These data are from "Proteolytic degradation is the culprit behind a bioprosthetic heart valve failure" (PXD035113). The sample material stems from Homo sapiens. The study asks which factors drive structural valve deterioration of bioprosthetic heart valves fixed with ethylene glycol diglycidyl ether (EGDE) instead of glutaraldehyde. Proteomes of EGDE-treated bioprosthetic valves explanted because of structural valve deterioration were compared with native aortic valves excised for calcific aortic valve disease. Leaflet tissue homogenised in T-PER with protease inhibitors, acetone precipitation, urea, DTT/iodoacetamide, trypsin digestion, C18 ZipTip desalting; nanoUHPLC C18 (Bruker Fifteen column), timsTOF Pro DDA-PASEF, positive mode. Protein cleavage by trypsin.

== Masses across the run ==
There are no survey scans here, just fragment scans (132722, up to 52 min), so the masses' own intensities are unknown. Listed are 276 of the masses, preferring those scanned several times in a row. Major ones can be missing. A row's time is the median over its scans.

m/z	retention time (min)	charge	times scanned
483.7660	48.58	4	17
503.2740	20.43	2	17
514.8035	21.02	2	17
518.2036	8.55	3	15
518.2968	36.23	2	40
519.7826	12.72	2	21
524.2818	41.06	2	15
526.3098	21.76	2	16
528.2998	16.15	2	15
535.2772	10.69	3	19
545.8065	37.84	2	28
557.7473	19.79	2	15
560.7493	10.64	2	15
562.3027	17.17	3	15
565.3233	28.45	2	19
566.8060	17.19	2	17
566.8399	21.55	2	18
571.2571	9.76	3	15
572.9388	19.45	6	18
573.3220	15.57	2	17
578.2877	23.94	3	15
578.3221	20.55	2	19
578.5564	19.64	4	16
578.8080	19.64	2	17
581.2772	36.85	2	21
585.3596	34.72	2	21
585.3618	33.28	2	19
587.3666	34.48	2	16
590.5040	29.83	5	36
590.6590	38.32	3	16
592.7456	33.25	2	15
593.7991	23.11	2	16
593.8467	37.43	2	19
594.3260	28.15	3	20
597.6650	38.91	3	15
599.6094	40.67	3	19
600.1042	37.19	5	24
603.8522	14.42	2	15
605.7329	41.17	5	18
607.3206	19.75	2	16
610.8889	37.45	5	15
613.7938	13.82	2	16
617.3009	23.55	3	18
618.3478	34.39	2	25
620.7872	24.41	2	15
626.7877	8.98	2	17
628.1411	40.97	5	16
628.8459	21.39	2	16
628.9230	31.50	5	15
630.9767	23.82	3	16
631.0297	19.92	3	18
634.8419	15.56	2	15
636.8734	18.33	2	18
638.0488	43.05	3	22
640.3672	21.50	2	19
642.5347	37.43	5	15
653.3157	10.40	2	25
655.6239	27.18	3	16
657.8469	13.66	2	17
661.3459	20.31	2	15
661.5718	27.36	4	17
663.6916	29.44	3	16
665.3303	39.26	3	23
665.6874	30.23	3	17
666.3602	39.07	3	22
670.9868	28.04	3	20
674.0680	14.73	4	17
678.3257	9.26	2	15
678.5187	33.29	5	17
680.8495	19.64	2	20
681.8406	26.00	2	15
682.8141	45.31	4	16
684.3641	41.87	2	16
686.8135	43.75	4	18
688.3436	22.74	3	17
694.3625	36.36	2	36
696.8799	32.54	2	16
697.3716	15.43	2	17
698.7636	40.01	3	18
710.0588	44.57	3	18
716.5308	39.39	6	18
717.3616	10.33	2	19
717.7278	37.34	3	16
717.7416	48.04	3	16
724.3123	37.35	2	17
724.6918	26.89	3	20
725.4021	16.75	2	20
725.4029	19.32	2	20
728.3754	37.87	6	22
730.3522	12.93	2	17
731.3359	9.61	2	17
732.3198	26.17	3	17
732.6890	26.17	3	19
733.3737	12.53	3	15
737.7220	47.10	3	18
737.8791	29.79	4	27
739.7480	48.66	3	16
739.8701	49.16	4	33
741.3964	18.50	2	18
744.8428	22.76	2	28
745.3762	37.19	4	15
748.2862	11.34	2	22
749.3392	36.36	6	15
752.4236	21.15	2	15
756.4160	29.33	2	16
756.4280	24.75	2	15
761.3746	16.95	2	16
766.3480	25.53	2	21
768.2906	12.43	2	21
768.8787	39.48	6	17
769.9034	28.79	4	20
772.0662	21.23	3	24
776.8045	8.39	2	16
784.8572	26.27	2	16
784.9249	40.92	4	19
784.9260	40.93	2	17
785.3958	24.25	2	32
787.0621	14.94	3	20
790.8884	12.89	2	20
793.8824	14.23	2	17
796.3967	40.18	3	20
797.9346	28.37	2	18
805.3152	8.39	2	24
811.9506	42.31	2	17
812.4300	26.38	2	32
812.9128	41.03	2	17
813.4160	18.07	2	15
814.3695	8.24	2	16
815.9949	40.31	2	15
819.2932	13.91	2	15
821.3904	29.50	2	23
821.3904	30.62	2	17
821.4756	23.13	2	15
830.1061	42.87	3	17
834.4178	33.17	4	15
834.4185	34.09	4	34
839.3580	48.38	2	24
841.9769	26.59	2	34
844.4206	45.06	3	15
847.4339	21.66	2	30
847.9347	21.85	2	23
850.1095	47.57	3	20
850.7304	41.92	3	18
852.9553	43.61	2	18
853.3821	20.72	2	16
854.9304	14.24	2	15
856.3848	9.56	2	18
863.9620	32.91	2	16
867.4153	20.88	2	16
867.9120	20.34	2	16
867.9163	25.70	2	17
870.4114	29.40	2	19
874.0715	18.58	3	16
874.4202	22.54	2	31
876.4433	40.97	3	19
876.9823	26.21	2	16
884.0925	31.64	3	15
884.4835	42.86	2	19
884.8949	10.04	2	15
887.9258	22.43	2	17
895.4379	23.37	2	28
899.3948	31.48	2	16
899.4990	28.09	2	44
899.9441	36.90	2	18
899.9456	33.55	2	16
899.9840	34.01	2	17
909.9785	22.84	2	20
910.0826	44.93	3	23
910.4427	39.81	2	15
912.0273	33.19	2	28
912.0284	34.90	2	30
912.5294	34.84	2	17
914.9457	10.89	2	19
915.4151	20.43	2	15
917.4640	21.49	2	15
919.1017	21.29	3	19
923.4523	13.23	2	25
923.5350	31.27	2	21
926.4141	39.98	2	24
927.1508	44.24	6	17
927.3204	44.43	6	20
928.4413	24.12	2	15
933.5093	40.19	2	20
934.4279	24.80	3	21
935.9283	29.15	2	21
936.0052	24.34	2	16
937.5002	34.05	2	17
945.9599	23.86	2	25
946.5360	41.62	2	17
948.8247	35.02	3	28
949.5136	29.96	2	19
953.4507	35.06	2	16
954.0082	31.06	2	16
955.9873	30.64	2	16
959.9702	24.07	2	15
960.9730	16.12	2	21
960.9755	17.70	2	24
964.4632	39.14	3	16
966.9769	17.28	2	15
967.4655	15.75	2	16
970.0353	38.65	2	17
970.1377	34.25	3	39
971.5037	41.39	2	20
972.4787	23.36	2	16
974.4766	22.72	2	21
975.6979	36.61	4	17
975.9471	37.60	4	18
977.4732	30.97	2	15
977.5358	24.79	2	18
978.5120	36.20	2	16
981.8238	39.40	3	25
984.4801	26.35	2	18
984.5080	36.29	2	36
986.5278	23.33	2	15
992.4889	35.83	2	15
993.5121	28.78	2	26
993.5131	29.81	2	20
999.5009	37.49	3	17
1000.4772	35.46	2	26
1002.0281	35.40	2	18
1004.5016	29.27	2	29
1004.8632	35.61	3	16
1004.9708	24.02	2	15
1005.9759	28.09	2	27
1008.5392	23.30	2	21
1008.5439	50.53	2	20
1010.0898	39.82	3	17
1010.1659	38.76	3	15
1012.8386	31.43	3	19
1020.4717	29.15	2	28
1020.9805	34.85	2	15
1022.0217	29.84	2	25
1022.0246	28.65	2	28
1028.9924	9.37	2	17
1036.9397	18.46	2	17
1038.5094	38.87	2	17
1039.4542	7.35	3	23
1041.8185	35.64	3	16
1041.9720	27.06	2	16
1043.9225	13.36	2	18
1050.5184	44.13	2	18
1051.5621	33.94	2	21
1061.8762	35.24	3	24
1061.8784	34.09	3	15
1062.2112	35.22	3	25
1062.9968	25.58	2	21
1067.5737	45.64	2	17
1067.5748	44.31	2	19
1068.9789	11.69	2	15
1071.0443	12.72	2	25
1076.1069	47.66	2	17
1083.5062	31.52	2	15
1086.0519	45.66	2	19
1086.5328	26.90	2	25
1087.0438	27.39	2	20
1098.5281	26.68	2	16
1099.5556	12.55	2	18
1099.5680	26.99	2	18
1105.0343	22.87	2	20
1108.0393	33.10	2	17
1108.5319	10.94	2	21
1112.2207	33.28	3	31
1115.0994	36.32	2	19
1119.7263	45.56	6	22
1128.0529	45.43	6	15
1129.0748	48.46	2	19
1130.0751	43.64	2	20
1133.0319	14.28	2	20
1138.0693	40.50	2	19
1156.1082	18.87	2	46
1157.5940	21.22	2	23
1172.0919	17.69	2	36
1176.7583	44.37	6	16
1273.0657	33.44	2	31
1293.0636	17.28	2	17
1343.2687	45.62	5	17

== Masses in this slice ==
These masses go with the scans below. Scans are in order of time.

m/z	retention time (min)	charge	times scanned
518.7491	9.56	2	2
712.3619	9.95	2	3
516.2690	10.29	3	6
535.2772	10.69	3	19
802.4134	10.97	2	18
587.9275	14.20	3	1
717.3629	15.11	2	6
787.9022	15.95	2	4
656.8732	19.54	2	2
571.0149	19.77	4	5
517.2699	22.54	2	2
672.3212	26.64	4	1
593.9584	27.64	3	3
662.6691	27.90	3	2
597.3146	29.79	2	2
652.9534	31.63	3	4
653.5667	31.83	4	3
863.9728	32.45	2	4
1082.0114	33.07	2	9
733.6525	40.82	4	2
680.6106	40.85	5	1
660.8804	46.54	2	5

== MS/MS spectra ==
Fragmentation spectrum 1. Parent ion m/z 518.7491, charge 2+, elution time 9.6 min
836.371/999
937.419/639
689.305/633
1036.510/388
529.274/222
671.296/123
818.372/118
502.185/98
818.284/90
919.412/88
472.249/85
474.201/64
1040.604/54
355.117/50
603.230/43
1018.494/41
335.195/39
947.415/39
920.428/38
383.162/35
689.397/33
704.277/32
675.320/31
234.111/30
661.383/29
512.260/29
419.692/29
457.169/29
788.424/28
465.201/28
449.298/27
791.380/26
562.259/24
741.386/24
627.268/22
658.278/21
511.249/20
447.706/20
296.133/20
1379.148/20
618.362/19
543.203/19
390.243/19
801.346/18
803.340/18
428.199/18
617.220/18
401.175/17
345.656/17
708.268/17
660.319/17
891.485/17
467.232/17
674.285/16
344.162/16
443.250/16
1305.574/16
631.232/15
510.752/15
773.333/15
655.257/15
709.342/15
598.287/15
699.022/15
Proposed peptide: VTFC[Carbamidomethyl]GHTSK
P(correct): 0.99
Other contenders: none in contention
Fragment annotation: 296.133 is int(GHT) | 335.195 is y(3)+ | 355.117 is int(C[Carbamidomethyl]GH) | 472.249 is y(4)+ | 502.185 is int(FC[Carbamidomethyl]GH) | 529.274 is y(5)+ | 671.296 is y(6)-H2O+ | 689.305 is y(6)+ | 803.340 is b(7)+ | 818.372 is y(7)-H2O+ | 836.371 is y(7)+ | 919.412 is y(8)-H2O+ | 937.419 is y(8)+

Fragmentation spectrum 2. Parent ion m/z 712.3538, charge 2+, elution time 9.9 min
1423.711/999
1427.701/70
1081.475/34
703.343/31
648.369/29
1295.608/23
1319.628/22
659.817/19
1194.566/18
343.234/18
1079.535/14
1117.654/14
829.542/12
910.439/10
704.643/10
Proposed peptide: KTDGGTTDYAAPVK
P(correct): 0.90
Other contenders: none in contention
Fragment annotation: 343.234 is y(3)+ | 648.369 is y(6)+ | 703.343 is precursor-H2O++ | 1079.535 is y(11)+ | 1081.475 is b(11)+ | 1194.566 is y(12)+ | 1295.608 is y(13)+ | 1423.711 is precursor+

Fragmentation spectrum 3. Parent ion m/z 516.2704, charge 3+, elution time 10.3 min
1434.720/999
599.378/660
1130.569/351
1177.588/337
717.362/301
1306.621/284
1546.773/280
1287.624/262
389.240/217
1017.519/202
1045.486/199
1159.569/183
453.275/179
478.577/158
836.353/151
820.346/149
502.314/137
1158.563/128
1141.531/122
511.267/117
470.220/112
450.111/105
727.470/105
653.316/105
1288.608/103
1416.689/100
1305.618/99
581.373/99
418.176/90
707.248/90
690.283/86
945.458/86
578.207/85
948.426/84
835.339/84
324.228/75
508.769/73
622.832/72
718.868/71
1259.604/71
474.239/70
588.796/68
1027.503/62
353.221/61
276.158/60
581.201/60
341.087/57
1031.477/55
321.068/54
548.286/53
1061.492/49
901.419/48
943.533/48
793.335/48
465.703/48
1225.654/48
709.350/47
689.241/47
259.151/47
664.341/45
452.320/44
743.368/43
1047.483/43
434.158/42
Proposed peptide: LKEC[Carbamidomethyl]C[Carbamidomethyl]EKPLLEK
P(correct): 0.99
Other contenders: none in contention
Fragment annotation: 276.158 is y(2)+ | 324.228 is int(PLL) | 353.221 is b(3)-H2O+ | 389.240 is y(3)+ | 418.176 is int(KEC[Carbamidomethyl]) | 450.111 is int(EC[Carbamidomethyl]C[Carbamidomethyl]) | 453.275 is int(PLLE) | 465.703 is b(7)-H2O++ | 478.577 is y(11)+++ | 502.314 is y(4)+ | 508.769 is y(8)++ | 578.207 is int(KEC[Carbamidomethyl]C[Carbamidomethyl]) | 581.373 is y(5)-H2O+ | 588.796 is y(9)++ | 599.378 is y(5)+ | 653.316 is y(10)++ | 717.362 is y(11)++ | 727.470 is y(6)+ | 820.346 is b(6)+ | 948.426 is b(7)+ | 1045.486 is b(8)+ | 1130.569 is a(9)+ | 1141.531 is b(9)-NH3+ | 1158.563 is b(9)+ | 1159.569 is y(9)-NH3+ | 1287.624 is y(10)-H2O+ | 1288.608 is y(10)-NH3+ | 1305.618 is y(10)+ | 1416.689 is y(11)-NH3+

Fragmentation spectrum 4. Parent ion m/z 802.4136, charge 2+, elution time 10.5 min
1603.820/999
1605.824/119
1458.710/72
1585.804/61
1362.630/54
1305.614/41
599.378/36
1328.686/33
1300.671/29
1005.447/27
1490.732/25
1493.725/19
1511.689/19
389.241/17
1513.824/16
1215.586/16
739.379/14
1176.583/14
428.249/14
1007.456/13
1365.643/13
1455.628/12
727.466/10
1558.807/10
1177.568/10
Proposed peptide: LK[Carbamidomethyl]EC[Carbamidomethyl]C[Carbamidomethyl]EKPLLEK
P(correct): 0.25
Other contenders: LKE[Carbamidomethyl]C[Carbamidomethyl]C[Carbamidomethyl]EKPLLEK - 0.05; [Carbamidomethyl]-LKEC[Carbamidomethyl]C[Carbamidomethyl]EKPLLEK - 0.05
Fragment annotation under the best match: 389.241 is y(3)+ | 428.249 is b(3)+ | 599.378 is y(5)+ | 727.466 is y(6)+ | 1005.447 is b(7)+ | 1176.583 is y(9)+ | 1215.586 is b(9)+ | 1300.671 is a(10)+ | 1305.614 is y(10)+ | 1328.686 is b(10)+ | 1490.732 is y(11)+ | 1603.820 is precursor+

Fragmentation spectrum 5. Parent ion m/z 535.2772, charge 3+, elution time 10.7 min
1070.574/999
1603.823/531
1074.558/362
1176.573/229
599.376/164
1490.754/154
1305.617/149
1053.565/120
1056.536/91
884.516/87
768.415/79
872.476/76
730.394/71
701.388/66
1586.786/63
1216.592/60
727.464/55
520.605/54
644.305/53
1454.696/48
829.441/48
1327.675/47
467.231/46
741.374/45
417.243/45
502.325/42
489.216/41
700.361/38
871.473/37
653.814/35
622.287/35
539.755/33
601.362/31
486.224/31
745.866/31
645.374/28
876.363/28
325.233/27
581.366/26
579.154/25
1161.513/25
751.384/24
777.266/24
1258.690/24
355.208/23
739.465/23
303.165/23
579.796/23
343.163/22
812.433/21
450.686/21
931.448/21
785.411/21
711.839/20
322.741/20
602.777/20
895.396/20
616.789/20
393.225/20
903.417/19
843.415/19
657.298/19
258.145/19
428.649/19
Relative to scan 3, the neutral mass is about 57.02 Da heavier. The peaks in common include scan 3's y(4)+, y(5)+, y(6)+ and y(10)+. Shifted by that mass, divided by the ion's charge: that scan's y(11)++ to 745.866.
Proposed peptide: LK[Carbamidomethyl]EC[Carbamidomethyl]C[Carbamidomethyl]EKPLLEK
P(correct): 0.55
Other contenders: [Carbamidomethyl]-LKEC[Carbamidomethyl]C[Carbamidomethyl]EKPLLEK - 0.15
Fragment annotation under the best match: 258.145 is y(2)-H2O+ | 502.325 is y(4)+ | 579.796 is y(9)-H2O++ | 581.366 is y(5)-H2O+ | 599.376 is y(5)+ | 644.305 is y(10)-H2O++ | 727.464 is y(6)+ | 745.866 is y(11)++ | 1176.573 is y(9)+ | 1305.617 is y(10)+ | 1490.754 is y(11)+ | 1603.823 is precursor+

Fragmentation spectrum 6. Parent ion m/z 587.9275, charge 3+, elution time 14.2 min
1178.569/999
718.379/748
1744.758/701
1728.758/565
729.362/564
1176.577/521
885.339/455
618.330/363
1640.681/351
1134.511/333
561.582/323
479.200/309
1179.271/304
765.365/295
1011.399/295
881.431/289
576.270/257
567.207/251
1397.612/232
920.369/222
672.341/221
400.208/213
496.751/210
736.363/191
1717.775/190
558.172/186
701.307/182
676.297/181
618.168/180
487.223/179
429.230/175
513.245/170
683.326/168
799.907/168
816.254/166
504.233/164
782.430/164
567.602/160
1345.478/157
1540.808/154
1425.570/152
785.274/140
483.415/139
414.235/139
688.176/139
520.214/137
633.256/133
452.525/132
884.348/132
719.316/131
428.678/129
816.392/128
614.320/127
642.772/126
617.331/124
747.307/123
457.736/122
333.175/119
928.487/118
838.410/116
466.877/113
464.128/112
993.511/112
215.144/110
Proposed peptide: YEVQLGGSMVSMSGC[Carbamidomethyl]R with an M+1 precursor
P(correct): 0.50
Other contenders: YEVQ[Deamidated]LGGSMVSMSGC[Carbamidomethyl]R - 0.05
Fragment annotation under the best match: 479.200 is y(4)+ | 672.341 is b(6)-H2O+ | 676.297 is y(13)-H2O++ | 729.362 is b(7)-H2O+ | 816.392 is b(8)-H2O+ | 1134.511 is b(11)-NH3+

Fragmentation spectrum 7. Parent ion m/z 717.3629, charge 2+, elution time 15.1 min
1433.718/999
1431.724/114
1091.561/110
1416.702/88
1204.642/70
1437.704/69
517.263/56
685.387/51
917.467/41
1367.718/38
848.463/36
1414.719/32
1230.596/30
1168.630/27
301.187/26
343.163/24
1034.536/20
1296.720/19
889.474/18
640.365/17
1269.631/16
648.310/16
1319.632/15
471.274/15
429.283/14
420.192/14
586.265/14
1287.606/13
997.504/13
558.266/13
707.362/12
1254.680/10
Proposed peptide: NDLGWYQQKPGK
P(correct): 0.99
Other contenders: none in contention
Fragment annotation: 301.187 is y(3)+ | 343.163 is b(3)+ | 429.283 is y(4)+ | 558.266 is b(9)-H2O++ | 586.265 is b(5)+ | 685.387 is y(6)+ | 848.463 is y(7)+ | 1034.536 is y(8)+ | 1091.561 is y(9)+ | 1204.642 is y(10)+ | 1230.596 is b(10)+ | 1287.606 is b(11)+ | 1433.718 is precursor+

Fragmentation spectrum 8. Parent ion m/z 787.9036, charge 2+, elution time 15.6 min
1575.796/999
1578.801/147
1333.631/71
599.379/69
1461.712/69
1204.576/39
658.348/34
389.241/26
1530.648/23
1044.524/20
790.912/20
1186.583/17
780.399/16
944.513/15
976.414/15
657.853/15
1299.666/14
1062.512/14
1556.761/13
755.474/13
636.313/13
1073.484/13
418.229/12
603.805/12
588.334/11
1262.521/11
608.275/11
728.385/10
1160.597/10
Compared with scan 3, this peptide measures about 28.00 Da heavier. Recurring here: scan 3's y(3)+ and y(5)+. Moved by the same mass: that scan's b(7)+ to 976.414, b(8)+ to 1073.484, b(9)+ to 1186.583, y(6)+ to 755.474, y(10)+ to 1333.631.
Proposed peptide: LKEC[Carbamidomethyl]C[Carbamidomethyl]EK[Formyl]PLLEK
P(correct): 0.90
Other contenders: none in contention
Fragment annotation: 389.241 is y(3)+ | 599.379 is y(5)+ | 755.474 is y(6)+ | 976.414 is b(7)+ | 1044.524 is y(8)+ | 1073.484 is b(8)+ | 1186.583 is b(9)+ | 1204.576 is y(9)+ | 1299.666 is b(10)+ | 1333.631 is y(10)+ | 1461.712 is y(11)+

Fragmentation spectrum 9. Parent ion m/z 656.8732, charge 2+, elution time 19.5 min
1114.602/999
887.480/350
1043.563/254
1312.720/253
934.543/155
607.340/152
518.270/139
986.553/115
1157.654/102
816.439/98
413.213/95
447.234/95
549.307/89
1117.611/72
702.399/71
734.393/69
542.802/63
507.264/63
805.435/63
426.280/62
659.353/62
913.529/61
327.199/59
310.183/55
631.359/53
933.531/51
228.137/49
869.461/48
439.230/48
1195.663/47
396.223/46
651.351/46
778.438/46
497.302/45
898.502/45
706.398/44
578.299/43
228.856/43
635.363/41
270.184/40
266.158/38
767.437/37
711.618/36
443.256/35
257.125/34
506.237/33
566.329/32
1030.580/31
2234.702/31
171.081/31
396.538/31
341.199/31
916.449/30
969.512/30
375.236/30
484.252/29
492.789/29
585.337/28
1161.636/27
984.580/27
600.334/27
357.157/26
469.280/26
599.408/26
Proposed peptide: VVAGVANALAHKY
P(correct): 0.99
Other contenders: none in contention
Fragment annotation: 228.137 is int(VAG) | 257.125 is int(ANA) | 270.184 is b(3)+ | 327.199 is b(4)+ | 447.234 is y(3)+ | 497.302 is b(6)+ | 518.270 is y(4)+ | 566.329 is b(12)++ | 607.340 is y(12)++ | 631.359 is y(5)+ | 702.399 is y(6)+ | 778.438 is b(9)-NH3+ | 816.439 is y(7)+ | 887.480 is y(8)+ | 969.512 is y(9)-NH3+ | 986.553 is y(9)+ | 1043.563 is y(10)+ | 1114.602 is y(11)+

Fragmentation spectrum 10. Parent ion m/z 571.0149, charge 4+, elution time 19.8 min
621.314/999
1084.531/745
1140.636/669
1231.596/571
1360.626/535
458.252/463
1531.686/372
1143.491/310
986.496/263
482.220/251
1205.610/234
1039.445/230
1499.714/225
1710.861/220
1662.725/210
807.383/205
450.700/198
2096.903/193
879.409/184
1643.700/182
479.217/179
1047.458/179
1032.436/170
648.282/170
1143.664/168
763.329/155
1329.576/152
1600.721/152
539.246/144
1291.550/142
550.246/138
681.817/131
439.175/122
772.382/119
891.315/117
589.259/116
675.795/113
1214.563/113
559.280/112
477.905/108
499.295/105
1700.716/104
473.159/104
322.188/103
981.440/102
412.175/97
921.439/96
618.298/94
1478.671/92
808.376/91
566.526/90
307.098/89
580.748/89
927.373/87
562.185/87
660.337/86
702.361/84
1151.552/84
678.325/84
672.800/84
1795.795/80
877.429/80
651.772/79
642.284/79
Proposed peptide: AIHC[Carbamidomethyl]PRPHDFENGEYWPR
P(correct): 0.99
Other contenders: none in contention
Fragment annotation: 322.188 is b(3)+ | 458.252 is y(3)+ | 482.220 is b(4)+ | 621.314 is y(4)+ | 648.282 is y(10)-NH3++ | 807.383 is y(6)+ | 921.439 is y(7)+ | 1032.436 is y(8)-H2O+ | 1084.531 is b(9)+ | 1214.563 is b(10)-NH3+ | 1231.596 is b(10)+ | 1360.626 is b(11)+ | 1531.686 is b(13)+ | 1643.700 is b(14)-NH3+ | 2096.903 is y(16)+

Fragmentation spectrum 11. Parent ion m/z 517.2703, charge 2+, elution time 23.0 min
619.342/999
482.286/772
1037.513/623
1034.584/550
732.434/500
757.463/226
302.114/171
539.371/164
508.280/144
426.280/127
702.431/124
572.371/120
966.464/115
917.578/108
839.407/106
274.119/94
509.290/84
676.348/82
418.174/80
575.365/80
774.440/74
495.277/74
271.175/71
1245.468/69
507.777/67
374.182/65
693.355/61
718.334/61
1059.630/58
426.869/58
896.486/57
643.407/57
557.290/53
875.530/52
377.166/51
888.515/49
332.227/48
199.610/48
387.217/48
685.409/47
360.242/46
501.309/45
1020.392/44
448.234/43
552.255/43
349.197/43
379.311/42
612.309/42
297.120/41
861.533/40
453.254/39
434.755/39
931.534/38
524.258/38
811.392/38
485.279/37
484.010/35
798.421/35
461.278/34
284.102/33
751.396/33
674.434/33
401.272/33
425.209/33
Proposed peptide: no reliable match

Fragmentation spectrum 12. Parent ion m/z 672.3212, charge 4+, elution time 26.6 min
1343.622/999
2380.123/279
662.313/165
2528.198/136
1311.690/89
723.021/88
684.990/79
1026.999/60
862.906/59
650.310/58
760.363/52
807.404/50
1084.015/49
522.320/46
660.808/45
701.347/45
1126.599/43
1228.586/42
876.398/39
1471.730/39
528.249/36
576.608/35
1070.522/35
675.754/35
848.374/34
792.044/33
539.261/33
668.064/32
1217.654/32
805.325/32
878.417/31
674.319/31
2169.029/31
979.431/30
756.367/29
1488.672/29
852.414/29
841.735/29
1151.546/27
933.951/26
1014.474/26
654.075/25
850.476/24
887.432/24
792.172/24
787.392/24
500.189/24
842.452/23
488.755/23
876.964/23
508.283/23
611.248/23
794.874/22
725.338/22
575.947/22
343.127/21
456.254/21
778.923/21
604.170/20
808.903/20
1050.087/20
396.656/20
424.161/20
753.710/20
Proposed peptide: unidentified

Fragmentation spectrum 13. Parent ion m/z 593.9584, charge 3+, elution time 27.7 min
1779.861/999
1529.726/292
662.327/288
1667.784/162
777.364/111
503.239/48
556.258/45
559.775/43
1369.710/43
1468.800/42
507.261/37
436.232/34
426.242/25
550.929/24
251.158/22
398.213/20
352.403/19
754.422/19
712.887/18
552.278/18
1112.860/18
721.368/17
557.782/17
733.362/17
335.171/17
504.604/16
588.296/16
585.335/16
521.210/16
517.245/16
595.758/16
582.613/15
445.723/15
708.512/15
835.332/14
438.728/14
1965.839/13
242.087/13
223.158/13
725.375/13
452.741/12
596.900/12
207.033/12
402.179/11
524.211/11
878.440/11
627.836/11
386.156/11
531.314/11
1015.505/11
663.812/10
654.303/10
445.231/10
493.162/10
Proposed peptide: LHC[Carbamidomethyl]DKLHVDPENFR
P(correct): 0.99
Other contenders: none in contention
Fragment annotation: 223.158 is a(2)+ | 436.232 is y(3)+ | 517.245 is int(C[Carbamidomethyl]DKL) | 559.775 is b(9)++ | 627.836 is y(10)++ | 654.303 is b(5)+ | 662.327 is y(5)+ | 663.812 is b(11)-H2O++ | 777.364 is y(6)+ | 1369.710 is y(11)+ | 1529.726 is y(12)+ | 1779.861 is precursor+

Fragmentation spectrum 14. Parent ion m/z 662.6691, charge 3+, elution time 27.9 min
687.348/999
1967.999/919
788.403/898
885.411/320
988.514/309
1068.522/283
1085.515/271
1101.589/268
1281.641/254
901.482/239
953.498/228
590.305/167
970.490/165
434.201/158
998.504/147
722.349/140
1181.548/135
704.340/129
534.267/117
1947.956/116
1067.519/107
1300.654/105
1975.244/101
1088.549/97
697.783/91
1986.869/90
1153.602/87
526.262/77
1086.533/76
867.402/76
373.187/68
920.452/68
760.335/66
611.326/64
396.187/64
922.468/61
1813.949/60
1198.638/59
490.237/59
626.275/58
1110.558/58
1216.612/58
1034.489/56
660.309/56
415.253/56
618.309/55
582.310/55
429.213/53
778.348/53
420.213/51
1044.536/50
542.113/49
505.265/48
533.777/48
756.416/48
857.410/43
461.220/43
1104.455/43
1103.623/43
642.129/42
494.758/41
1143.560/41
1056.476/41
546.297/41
Proposed peptide: NKYAASSYLSLTPEQWK
P(correct): 0.99
Other contenders: none in contention
Fragment annotation: 415.253 is int(LSLT) | 434.201 is b(8)-H2O++ | 494.758 is y(8)++ | 534.267 is b(10)-H2O++ | 590.305 is y(4)+ | 687.348 is y(5)+ | 704.340 is b(7)-H2O+ | 722.349 is b(7)+ | 788.403 is y(6)+ | 867.402 is b(8)-H2O+ | 885.411 is b(8)+ | 901.482 is y(7)+ | 920.452 is b(16)++ | 970.490 is y(8)-H2O+ | 988.514 is y(8)+ | 998.504 is b(9)+ | 1067.519 is b(10)-H2O+ | 1085.515 is b(10)+ | 1101.589 is y(9)+ | 1281.641 is b(12)-H2O+

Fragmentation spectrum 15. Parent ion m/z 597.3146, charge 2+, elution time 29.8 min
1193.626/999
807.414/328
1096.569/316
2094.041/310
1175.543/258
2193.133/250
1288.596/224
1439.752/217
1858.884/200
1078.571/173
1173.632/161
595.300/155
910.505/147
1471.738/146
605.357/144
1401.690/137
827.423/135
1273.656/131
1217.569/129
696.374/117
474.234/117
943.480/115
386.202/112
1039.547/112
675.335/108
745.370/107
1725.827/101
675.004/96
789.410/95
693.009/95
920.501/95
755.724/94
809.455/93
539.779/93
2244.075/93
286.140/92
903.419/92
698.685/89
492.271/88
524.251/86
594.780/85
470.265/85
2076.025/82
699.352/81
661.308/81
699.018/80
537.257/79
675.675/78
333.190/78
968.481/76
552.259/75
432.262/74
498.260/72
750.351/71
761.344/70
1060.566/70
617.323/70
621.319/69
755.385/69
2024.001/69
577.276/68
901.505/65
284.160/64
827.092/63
Proposed peptide: PGETLTYVWK
P(correct): 0.99
Other contenders: none in contention
Fragment annotation: 333.190 is y(2)+ | 432.262 is y(3)+ | 470.265 is a(5)+ | 498.260 is b(5)+ | 539.779 is y(9)-H2O++ | 696.374 is y(5)+ | 809.455 is y(6)+ | 910.505 is y(7)+ | 1039.547 is y(8)+ | 1078.571 is y(9)-H2O+ | 1096.569 is y(9)+ | 1193.626 is precursor+

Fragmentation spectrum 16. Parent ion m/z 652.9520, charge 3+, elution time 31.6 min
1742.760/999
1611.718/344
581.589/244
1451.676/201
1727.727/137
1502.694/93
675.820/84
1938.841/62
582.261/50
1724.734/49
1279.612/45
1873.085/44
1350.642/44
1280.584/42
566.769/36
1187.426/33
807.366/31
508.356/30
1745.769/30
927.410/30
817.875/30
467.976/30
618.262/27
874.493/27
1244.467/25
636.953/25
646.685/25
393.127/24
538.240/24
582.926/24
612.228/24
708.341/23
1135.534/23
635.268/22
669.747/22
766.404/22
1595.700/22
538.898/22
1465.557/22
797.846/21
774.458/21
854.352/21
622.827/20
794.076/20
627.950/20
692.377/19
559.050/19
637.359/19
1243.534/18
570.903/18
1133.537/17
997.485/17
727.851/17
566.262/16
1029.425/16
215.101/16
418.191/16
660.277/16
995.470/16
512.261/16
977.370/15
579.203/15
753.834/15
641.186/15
Proposed peptide: DVMC[Carbamidomethyl]TAFHDNEETFLK
P(correct): 0.99
Other contenders: none in contention
Fragment annotation: 215.101 is b(2)+ | 393.127 is int(MC[Carbamidomethyl]T) | 566.769 is y(9)++ | 581.589 is y(14)+++ | 637.359 is y(5)+ | 675.820 is y(11)++ | 766.404 is y(6)+ | 797.846 is y(13)-NH3++ | 995.470 is y(8)+ | 1279.612 is y(10)+ | 1350.642 is y(11)+ | 1451.676 is y(12)+ | 1611.718 is y(13)+ | 1724.734 is y(14)-H2O+ | 1742.760 is y(14)+

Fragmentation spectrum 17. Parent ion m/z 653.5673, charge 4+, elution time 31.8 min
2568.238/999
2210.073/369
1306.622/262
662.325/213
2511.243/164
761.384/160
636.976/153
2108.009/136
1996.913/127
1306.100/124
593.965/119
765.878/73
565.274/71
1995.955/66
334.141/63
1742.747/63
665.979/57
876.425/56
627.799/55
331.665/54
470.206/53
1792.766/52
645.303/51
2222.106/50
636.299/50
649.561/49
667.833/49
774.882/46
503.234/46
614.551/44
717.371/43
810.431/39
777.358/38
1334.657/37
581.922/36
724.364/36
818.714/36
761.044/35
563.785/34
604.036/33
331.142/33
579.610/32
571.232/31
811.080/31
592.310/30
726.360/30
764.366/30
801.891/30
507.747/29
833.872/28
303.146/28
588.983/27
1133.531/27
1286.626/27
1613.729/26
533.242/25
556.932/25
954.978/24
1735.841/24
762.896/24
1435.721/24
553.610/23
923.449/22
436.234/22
Proposed peptide: GT[Dehydrated]FSQLSELHC[Carbamidomethyl]DKLHVDPENFR
P(correct): 0.15
Other contenders: GTFS[Dehydrated]QLSELHC[Carbamidomethyl]DKLHVDPENFR - 0.10; GTFSQLSELHC[Carbamidomethyl]D[Dehydrated]KLHVDPENFR - 0.10
Fragment annotation under the best match: 331.665 is y(5)++ | 436.234 is y(3)+ | 503.234 is b(5)+ | 563.785 is y(9)++ | 565.274 is y(4)+ | 593.965 is y(14)+++ | 636.976 is y(15)+++ | 645.303 is y(5)-NH3+ | 662.325 is y(5)+ | 665.979 is y(16)+++ | 777.358 is y(6)+ | 876.425 is y(7)+ | 954.978 is y(15)++ | 1735.841 is b(15)+ | 1995.955 is y(16)+

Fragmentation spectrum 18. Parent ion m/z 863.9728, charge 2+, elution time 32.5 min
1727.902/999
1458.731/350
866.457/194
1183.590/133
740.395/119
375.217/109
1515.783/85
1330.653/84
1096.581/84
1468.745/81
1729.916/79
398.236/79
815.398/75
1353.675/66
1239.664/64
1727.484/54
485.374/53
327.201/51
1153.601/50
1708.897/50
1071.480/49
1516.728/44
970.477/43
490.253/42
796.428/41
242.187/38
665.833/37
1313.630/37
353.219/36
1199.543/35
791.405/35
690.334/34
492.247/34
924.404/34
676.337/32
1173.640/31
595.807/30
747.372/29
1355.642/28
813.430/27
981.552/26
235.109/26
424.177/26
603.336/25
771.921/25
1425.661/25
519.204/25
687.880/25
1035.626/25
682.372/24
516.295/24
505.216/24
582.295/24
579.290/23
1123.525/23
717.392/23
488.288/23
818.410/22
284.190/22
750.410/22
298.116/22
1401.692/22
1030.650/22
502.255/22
Proposed peptide: VLTSLGDATKHLDDLK with an M+1 precursor
P(correct): 0.55
Other contenders: none in contention
Fragment annotation: 242.187 is y(2)-H2O+ | 375.217 is y(3)+ | 490.253 is y(4)+ | 603.336 is y(5)+ | 740.395 is y(6)+

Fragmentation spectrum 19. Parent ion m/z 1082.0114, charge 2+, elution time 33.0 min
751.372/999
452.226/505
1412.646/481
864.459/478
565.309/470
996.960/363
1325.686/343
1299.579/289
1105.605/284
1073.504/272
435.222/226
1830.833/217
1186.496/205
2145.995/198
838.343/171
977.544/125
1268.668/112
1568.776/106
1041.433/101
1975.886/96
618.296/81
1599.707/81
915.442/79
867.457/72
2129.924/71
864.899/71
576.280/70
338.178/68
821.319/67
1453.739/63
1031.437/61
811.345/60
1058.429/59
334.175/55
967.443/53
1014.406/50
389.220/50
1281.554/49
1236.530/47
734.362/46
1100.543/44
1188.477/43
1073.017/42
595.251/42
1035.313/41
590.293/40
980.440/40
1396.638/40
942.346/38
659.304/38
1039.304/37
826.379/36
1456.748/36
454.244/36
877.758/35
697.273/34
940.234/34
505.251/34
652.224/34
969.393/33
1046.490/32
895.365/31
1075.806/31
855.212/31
Proposed peptide: AVYTC[Carbamidomethyl]NEGYQLLGEINYR
P(correct): 0.99
Other contenders: none in contention
Fragment annotation: 334.175 is b(3)+ | 338.178 is y(2)+ | 435.222 is b(4)+ | 452.226 is y(3)+ | 565.309 is y(4)+ | 595.251 is b(5)+ | 751.372 is y(6)+ | 821.319 is b(7)-NH3+ | 838.343 is b(7)+ | 864.459 is y(7)+ | 864.899 is y(14)++ | 895.365 is b(8)+ | 915.442 is y(15)++ | 977.544 is y(8)+ | 996.960 is y(16)++ | 1046.490 is y(17)++ | 1058.429 is b(9)+ | 1073.017 is precursor-H2O++ | 1073.504 is precursor-NH3++ | 1105.605 is y(9)+ | 1186.496 is b(10)+ | 1268.668 is y(10)+ | 1281.554 is b(11)-H2O+ | 1299.579 is b(11)+ | 1325.686 is y(11)+ | 1412.646 is b(12)+ | 1568.776 is y(13)+ | 1975.886 is y(16)-NH3+

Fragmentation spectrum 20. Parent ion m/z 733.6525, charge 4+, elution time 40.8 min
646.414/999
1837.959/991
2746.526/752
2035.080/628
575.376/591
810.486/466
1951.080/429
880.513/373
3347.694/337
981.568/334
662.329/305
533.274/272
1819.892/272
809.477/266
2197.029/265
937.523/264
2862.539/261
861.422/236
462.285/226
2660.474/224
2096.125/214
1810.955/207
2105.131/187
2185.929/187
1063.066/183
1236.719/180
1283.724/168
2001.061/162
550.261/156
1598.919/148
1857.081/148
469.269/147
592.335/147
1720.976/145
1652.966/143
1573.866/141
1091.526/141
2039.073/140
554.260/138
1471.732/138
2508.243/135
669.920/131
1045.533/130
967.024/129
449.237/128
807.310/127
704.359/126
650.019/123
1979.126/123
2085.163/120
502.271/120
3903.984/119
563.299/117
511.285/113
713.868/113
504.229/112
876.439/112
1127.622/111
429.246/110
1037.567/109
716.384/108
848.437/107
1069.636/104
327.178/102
Proposed peptide: ANSFLGEKASAGLLGAHAAAITAYALTLTK
P(correct): 0.90
Other contenders: none in contention
Fragment annotation: 449.237 is int(ITAY) | 462.285 is y(4)+ | 533.274 is b(5)+ | 575.376 is y(5)+ | 646.414 is y(6)+ | 809.477 is y(7)+ | 848.437 is b(18)++ | 880.513 is y(8)+ | 967.024 is b(21)-H2O++ | 981.568 is y(9)+ | 1236.719 is y(12)+ | 1837.959 is b(20)+ | 2035.080 is b(22)-NH3+ | 2085.163 is y(22)+ | 2105.131 is b(23)-H2O+ | 2746.526 is y(28)+

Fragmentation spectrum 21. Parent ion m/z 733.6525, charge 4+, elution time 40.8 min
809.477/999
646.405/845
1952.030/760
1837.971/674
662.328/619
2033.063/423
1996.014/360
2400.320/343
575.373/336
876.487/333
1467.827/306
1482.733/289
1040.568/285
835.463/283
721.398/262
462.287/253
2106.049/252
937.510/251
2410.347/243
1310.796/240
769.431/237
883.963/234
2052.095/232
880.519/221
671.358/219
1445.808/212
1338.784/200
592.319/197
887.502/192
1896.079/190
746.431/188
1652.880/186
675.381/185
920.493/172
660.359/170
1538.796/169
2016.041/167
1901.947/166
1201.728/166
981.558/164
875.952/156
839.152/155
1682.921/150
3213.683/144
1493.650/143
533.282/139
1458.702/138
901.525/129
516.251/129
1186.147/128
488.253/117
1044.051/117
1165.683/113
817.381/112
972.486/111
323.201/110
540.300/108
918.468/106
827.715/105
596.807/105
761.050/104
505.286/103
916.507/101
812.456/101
Same precursor as scan 20 and at about the same time. The peaks in common include that scan's b(5)+, b(20)+, y(4)+, y(5)+, y(6)+, y(7)+, y(8)+ and y(9)+.
Proposed peptide: ANSFLGEKASAGLLGAHAAAITAYALTLTK
P(correct): 0.90
Other contenders: none in contention
Fragment annotation: 462.287 is y(4)+ | 516.251 is b(5)-NH3+ | 533.282 is b(5)+ | 575.373 is y(5)+ | 646.405 is y(6)+ | 671.358 is b(14)-H2O++ | 809.477 is y(7)+ | 880.519 is y(8)+ | 883.963 is b(19)++ | 918.468 is b(9)+ | 981.558 is y(9)+ | 1165.683 is y(11)+ | 1837.971 is b(20)+ | 2052.095 is b(22)+

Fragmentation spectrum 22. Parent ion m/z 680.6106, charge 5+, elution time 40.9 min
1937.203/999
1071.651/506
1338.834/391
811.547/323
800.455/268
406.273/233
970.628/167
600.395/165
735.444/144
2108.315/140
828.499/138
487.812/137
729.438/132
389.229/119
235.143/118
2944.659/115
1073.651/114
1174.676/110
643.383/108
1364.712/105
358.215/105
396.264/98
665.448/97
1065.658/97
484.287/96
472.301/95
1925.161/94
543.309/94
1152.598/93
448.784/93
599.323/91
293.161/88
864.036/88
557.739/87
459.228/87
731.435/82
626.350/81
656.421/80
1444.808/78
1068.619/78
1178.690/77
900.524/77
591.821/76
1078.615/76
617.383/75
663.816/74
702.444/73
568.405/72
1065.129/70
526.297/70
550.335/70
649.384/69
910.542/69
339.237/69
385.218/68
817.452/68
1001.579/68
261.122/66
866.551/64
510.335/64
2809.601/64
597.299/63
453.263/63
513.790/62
Proposed peptide: YVLSPYKLNLVATPLFLKPGIPYPIKVQVK
P(correct): 0.60
Other contenders: none in contention
Fragment annotation: 235.143 is a(2)+ | 339.237 is int(LKP) | 358.215 is b(3)-H2O+ | 396.264 is int(LKPG) | 406.273 is y(7)++ | 487.812 is y(8)++ | 811.547 is y(7)+ | 864.036 is y(15)++ | 1071.651 is y(9)+ | 1338.834 is y(12)+ | 1444.808 is b(13)-H2O+ | 1937.203 is y(17)+

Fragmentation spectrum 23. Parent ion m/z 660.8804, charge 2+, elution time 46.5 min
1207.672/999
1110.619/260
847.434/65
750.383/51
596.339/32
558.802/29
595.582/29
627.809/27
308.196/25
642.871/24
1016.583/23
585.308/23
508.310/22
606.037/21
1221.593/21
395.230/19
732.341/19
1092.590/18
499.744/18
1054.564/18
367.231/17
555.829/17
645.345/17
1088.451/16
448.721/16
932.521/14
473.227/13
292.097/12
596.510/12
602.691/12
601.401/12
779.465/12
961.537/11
Proposed peptide: IPPSFASIFLTK
P(correct): 0.99
Other contenders: none in contention
Fragment annotation: 308.196 is b(3)+ | 367.231 is a(4)+ | 395.230 is b(4)+ | 508.310 is y(4)+ | 779.465 is y(7)+ | 1110.619 is y(10)+ | 1207.672 is y(11)+

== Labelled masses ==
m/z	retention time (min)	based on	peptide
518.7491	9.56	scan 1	VTFC[Carbamidomethyl]GHTSK
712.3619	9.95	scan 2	KTDGGTTDYAAPVK
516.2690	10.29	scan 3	LKEC[Carbamidomethyl]C[Carbamidomethyl]EKPLLEK
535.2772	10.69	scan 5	LK[Carbamidomethyl]EC[Carbamidomethyl]C[Carbamidomethyl]EKPLLEK (uncertain)
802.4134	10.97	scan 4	LK[Carbamidomethyl]EC[Carbamidomethyl]C[Carbamidomethyl]EKPLLEK (only a guess)
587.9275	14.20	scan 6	YEVQLGGSMVSMSGC[Carbamidomethyl]R with an M+1 precursor (uncertain)
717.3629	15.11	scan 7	NDLGWYQQKPGK
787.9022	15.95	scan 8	LKEC[Carbamidomethyl]C[Carbamidomethyl]EK[Formyl]PLLEK
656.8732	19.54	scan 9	VVAGVANALAHKY
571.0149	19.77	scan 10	AIHC[Carbamidomethyl]PRPHDFENGEYWPR
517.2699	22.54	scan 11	no label
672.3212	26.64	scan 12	no label
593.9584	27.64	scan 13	LHC[Carbamidomethyl]DKLHVDPENFR
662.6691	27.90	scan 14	NKYAASSYLSLTPEQWK
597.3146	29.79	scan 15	PGETLTYVWK
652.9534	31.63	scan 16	DVMC[Carbamidomethyl]TAFHDNEETFLK
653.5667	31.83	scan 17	GT[Dehydrated]FSQLSELHC[Carbamidomethyl]DKLHVDPENFR (only a guess)
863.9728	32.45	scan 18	VLTSLGDATKHLDDLK with an M+1 precursor (uncertain)
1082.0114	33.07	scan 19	AVYTC[Carbamidomethyl]NEGYQLLGEINYR
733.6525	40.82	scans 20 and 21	ANSFLGEKASAGLLGAHAAAITAYALTLTK
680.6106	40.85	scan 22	YVLSPYKLNLVATPLFLKPGIPYPIKVQVK (uncertain)
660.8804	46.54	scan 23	IPPSFASIFLTK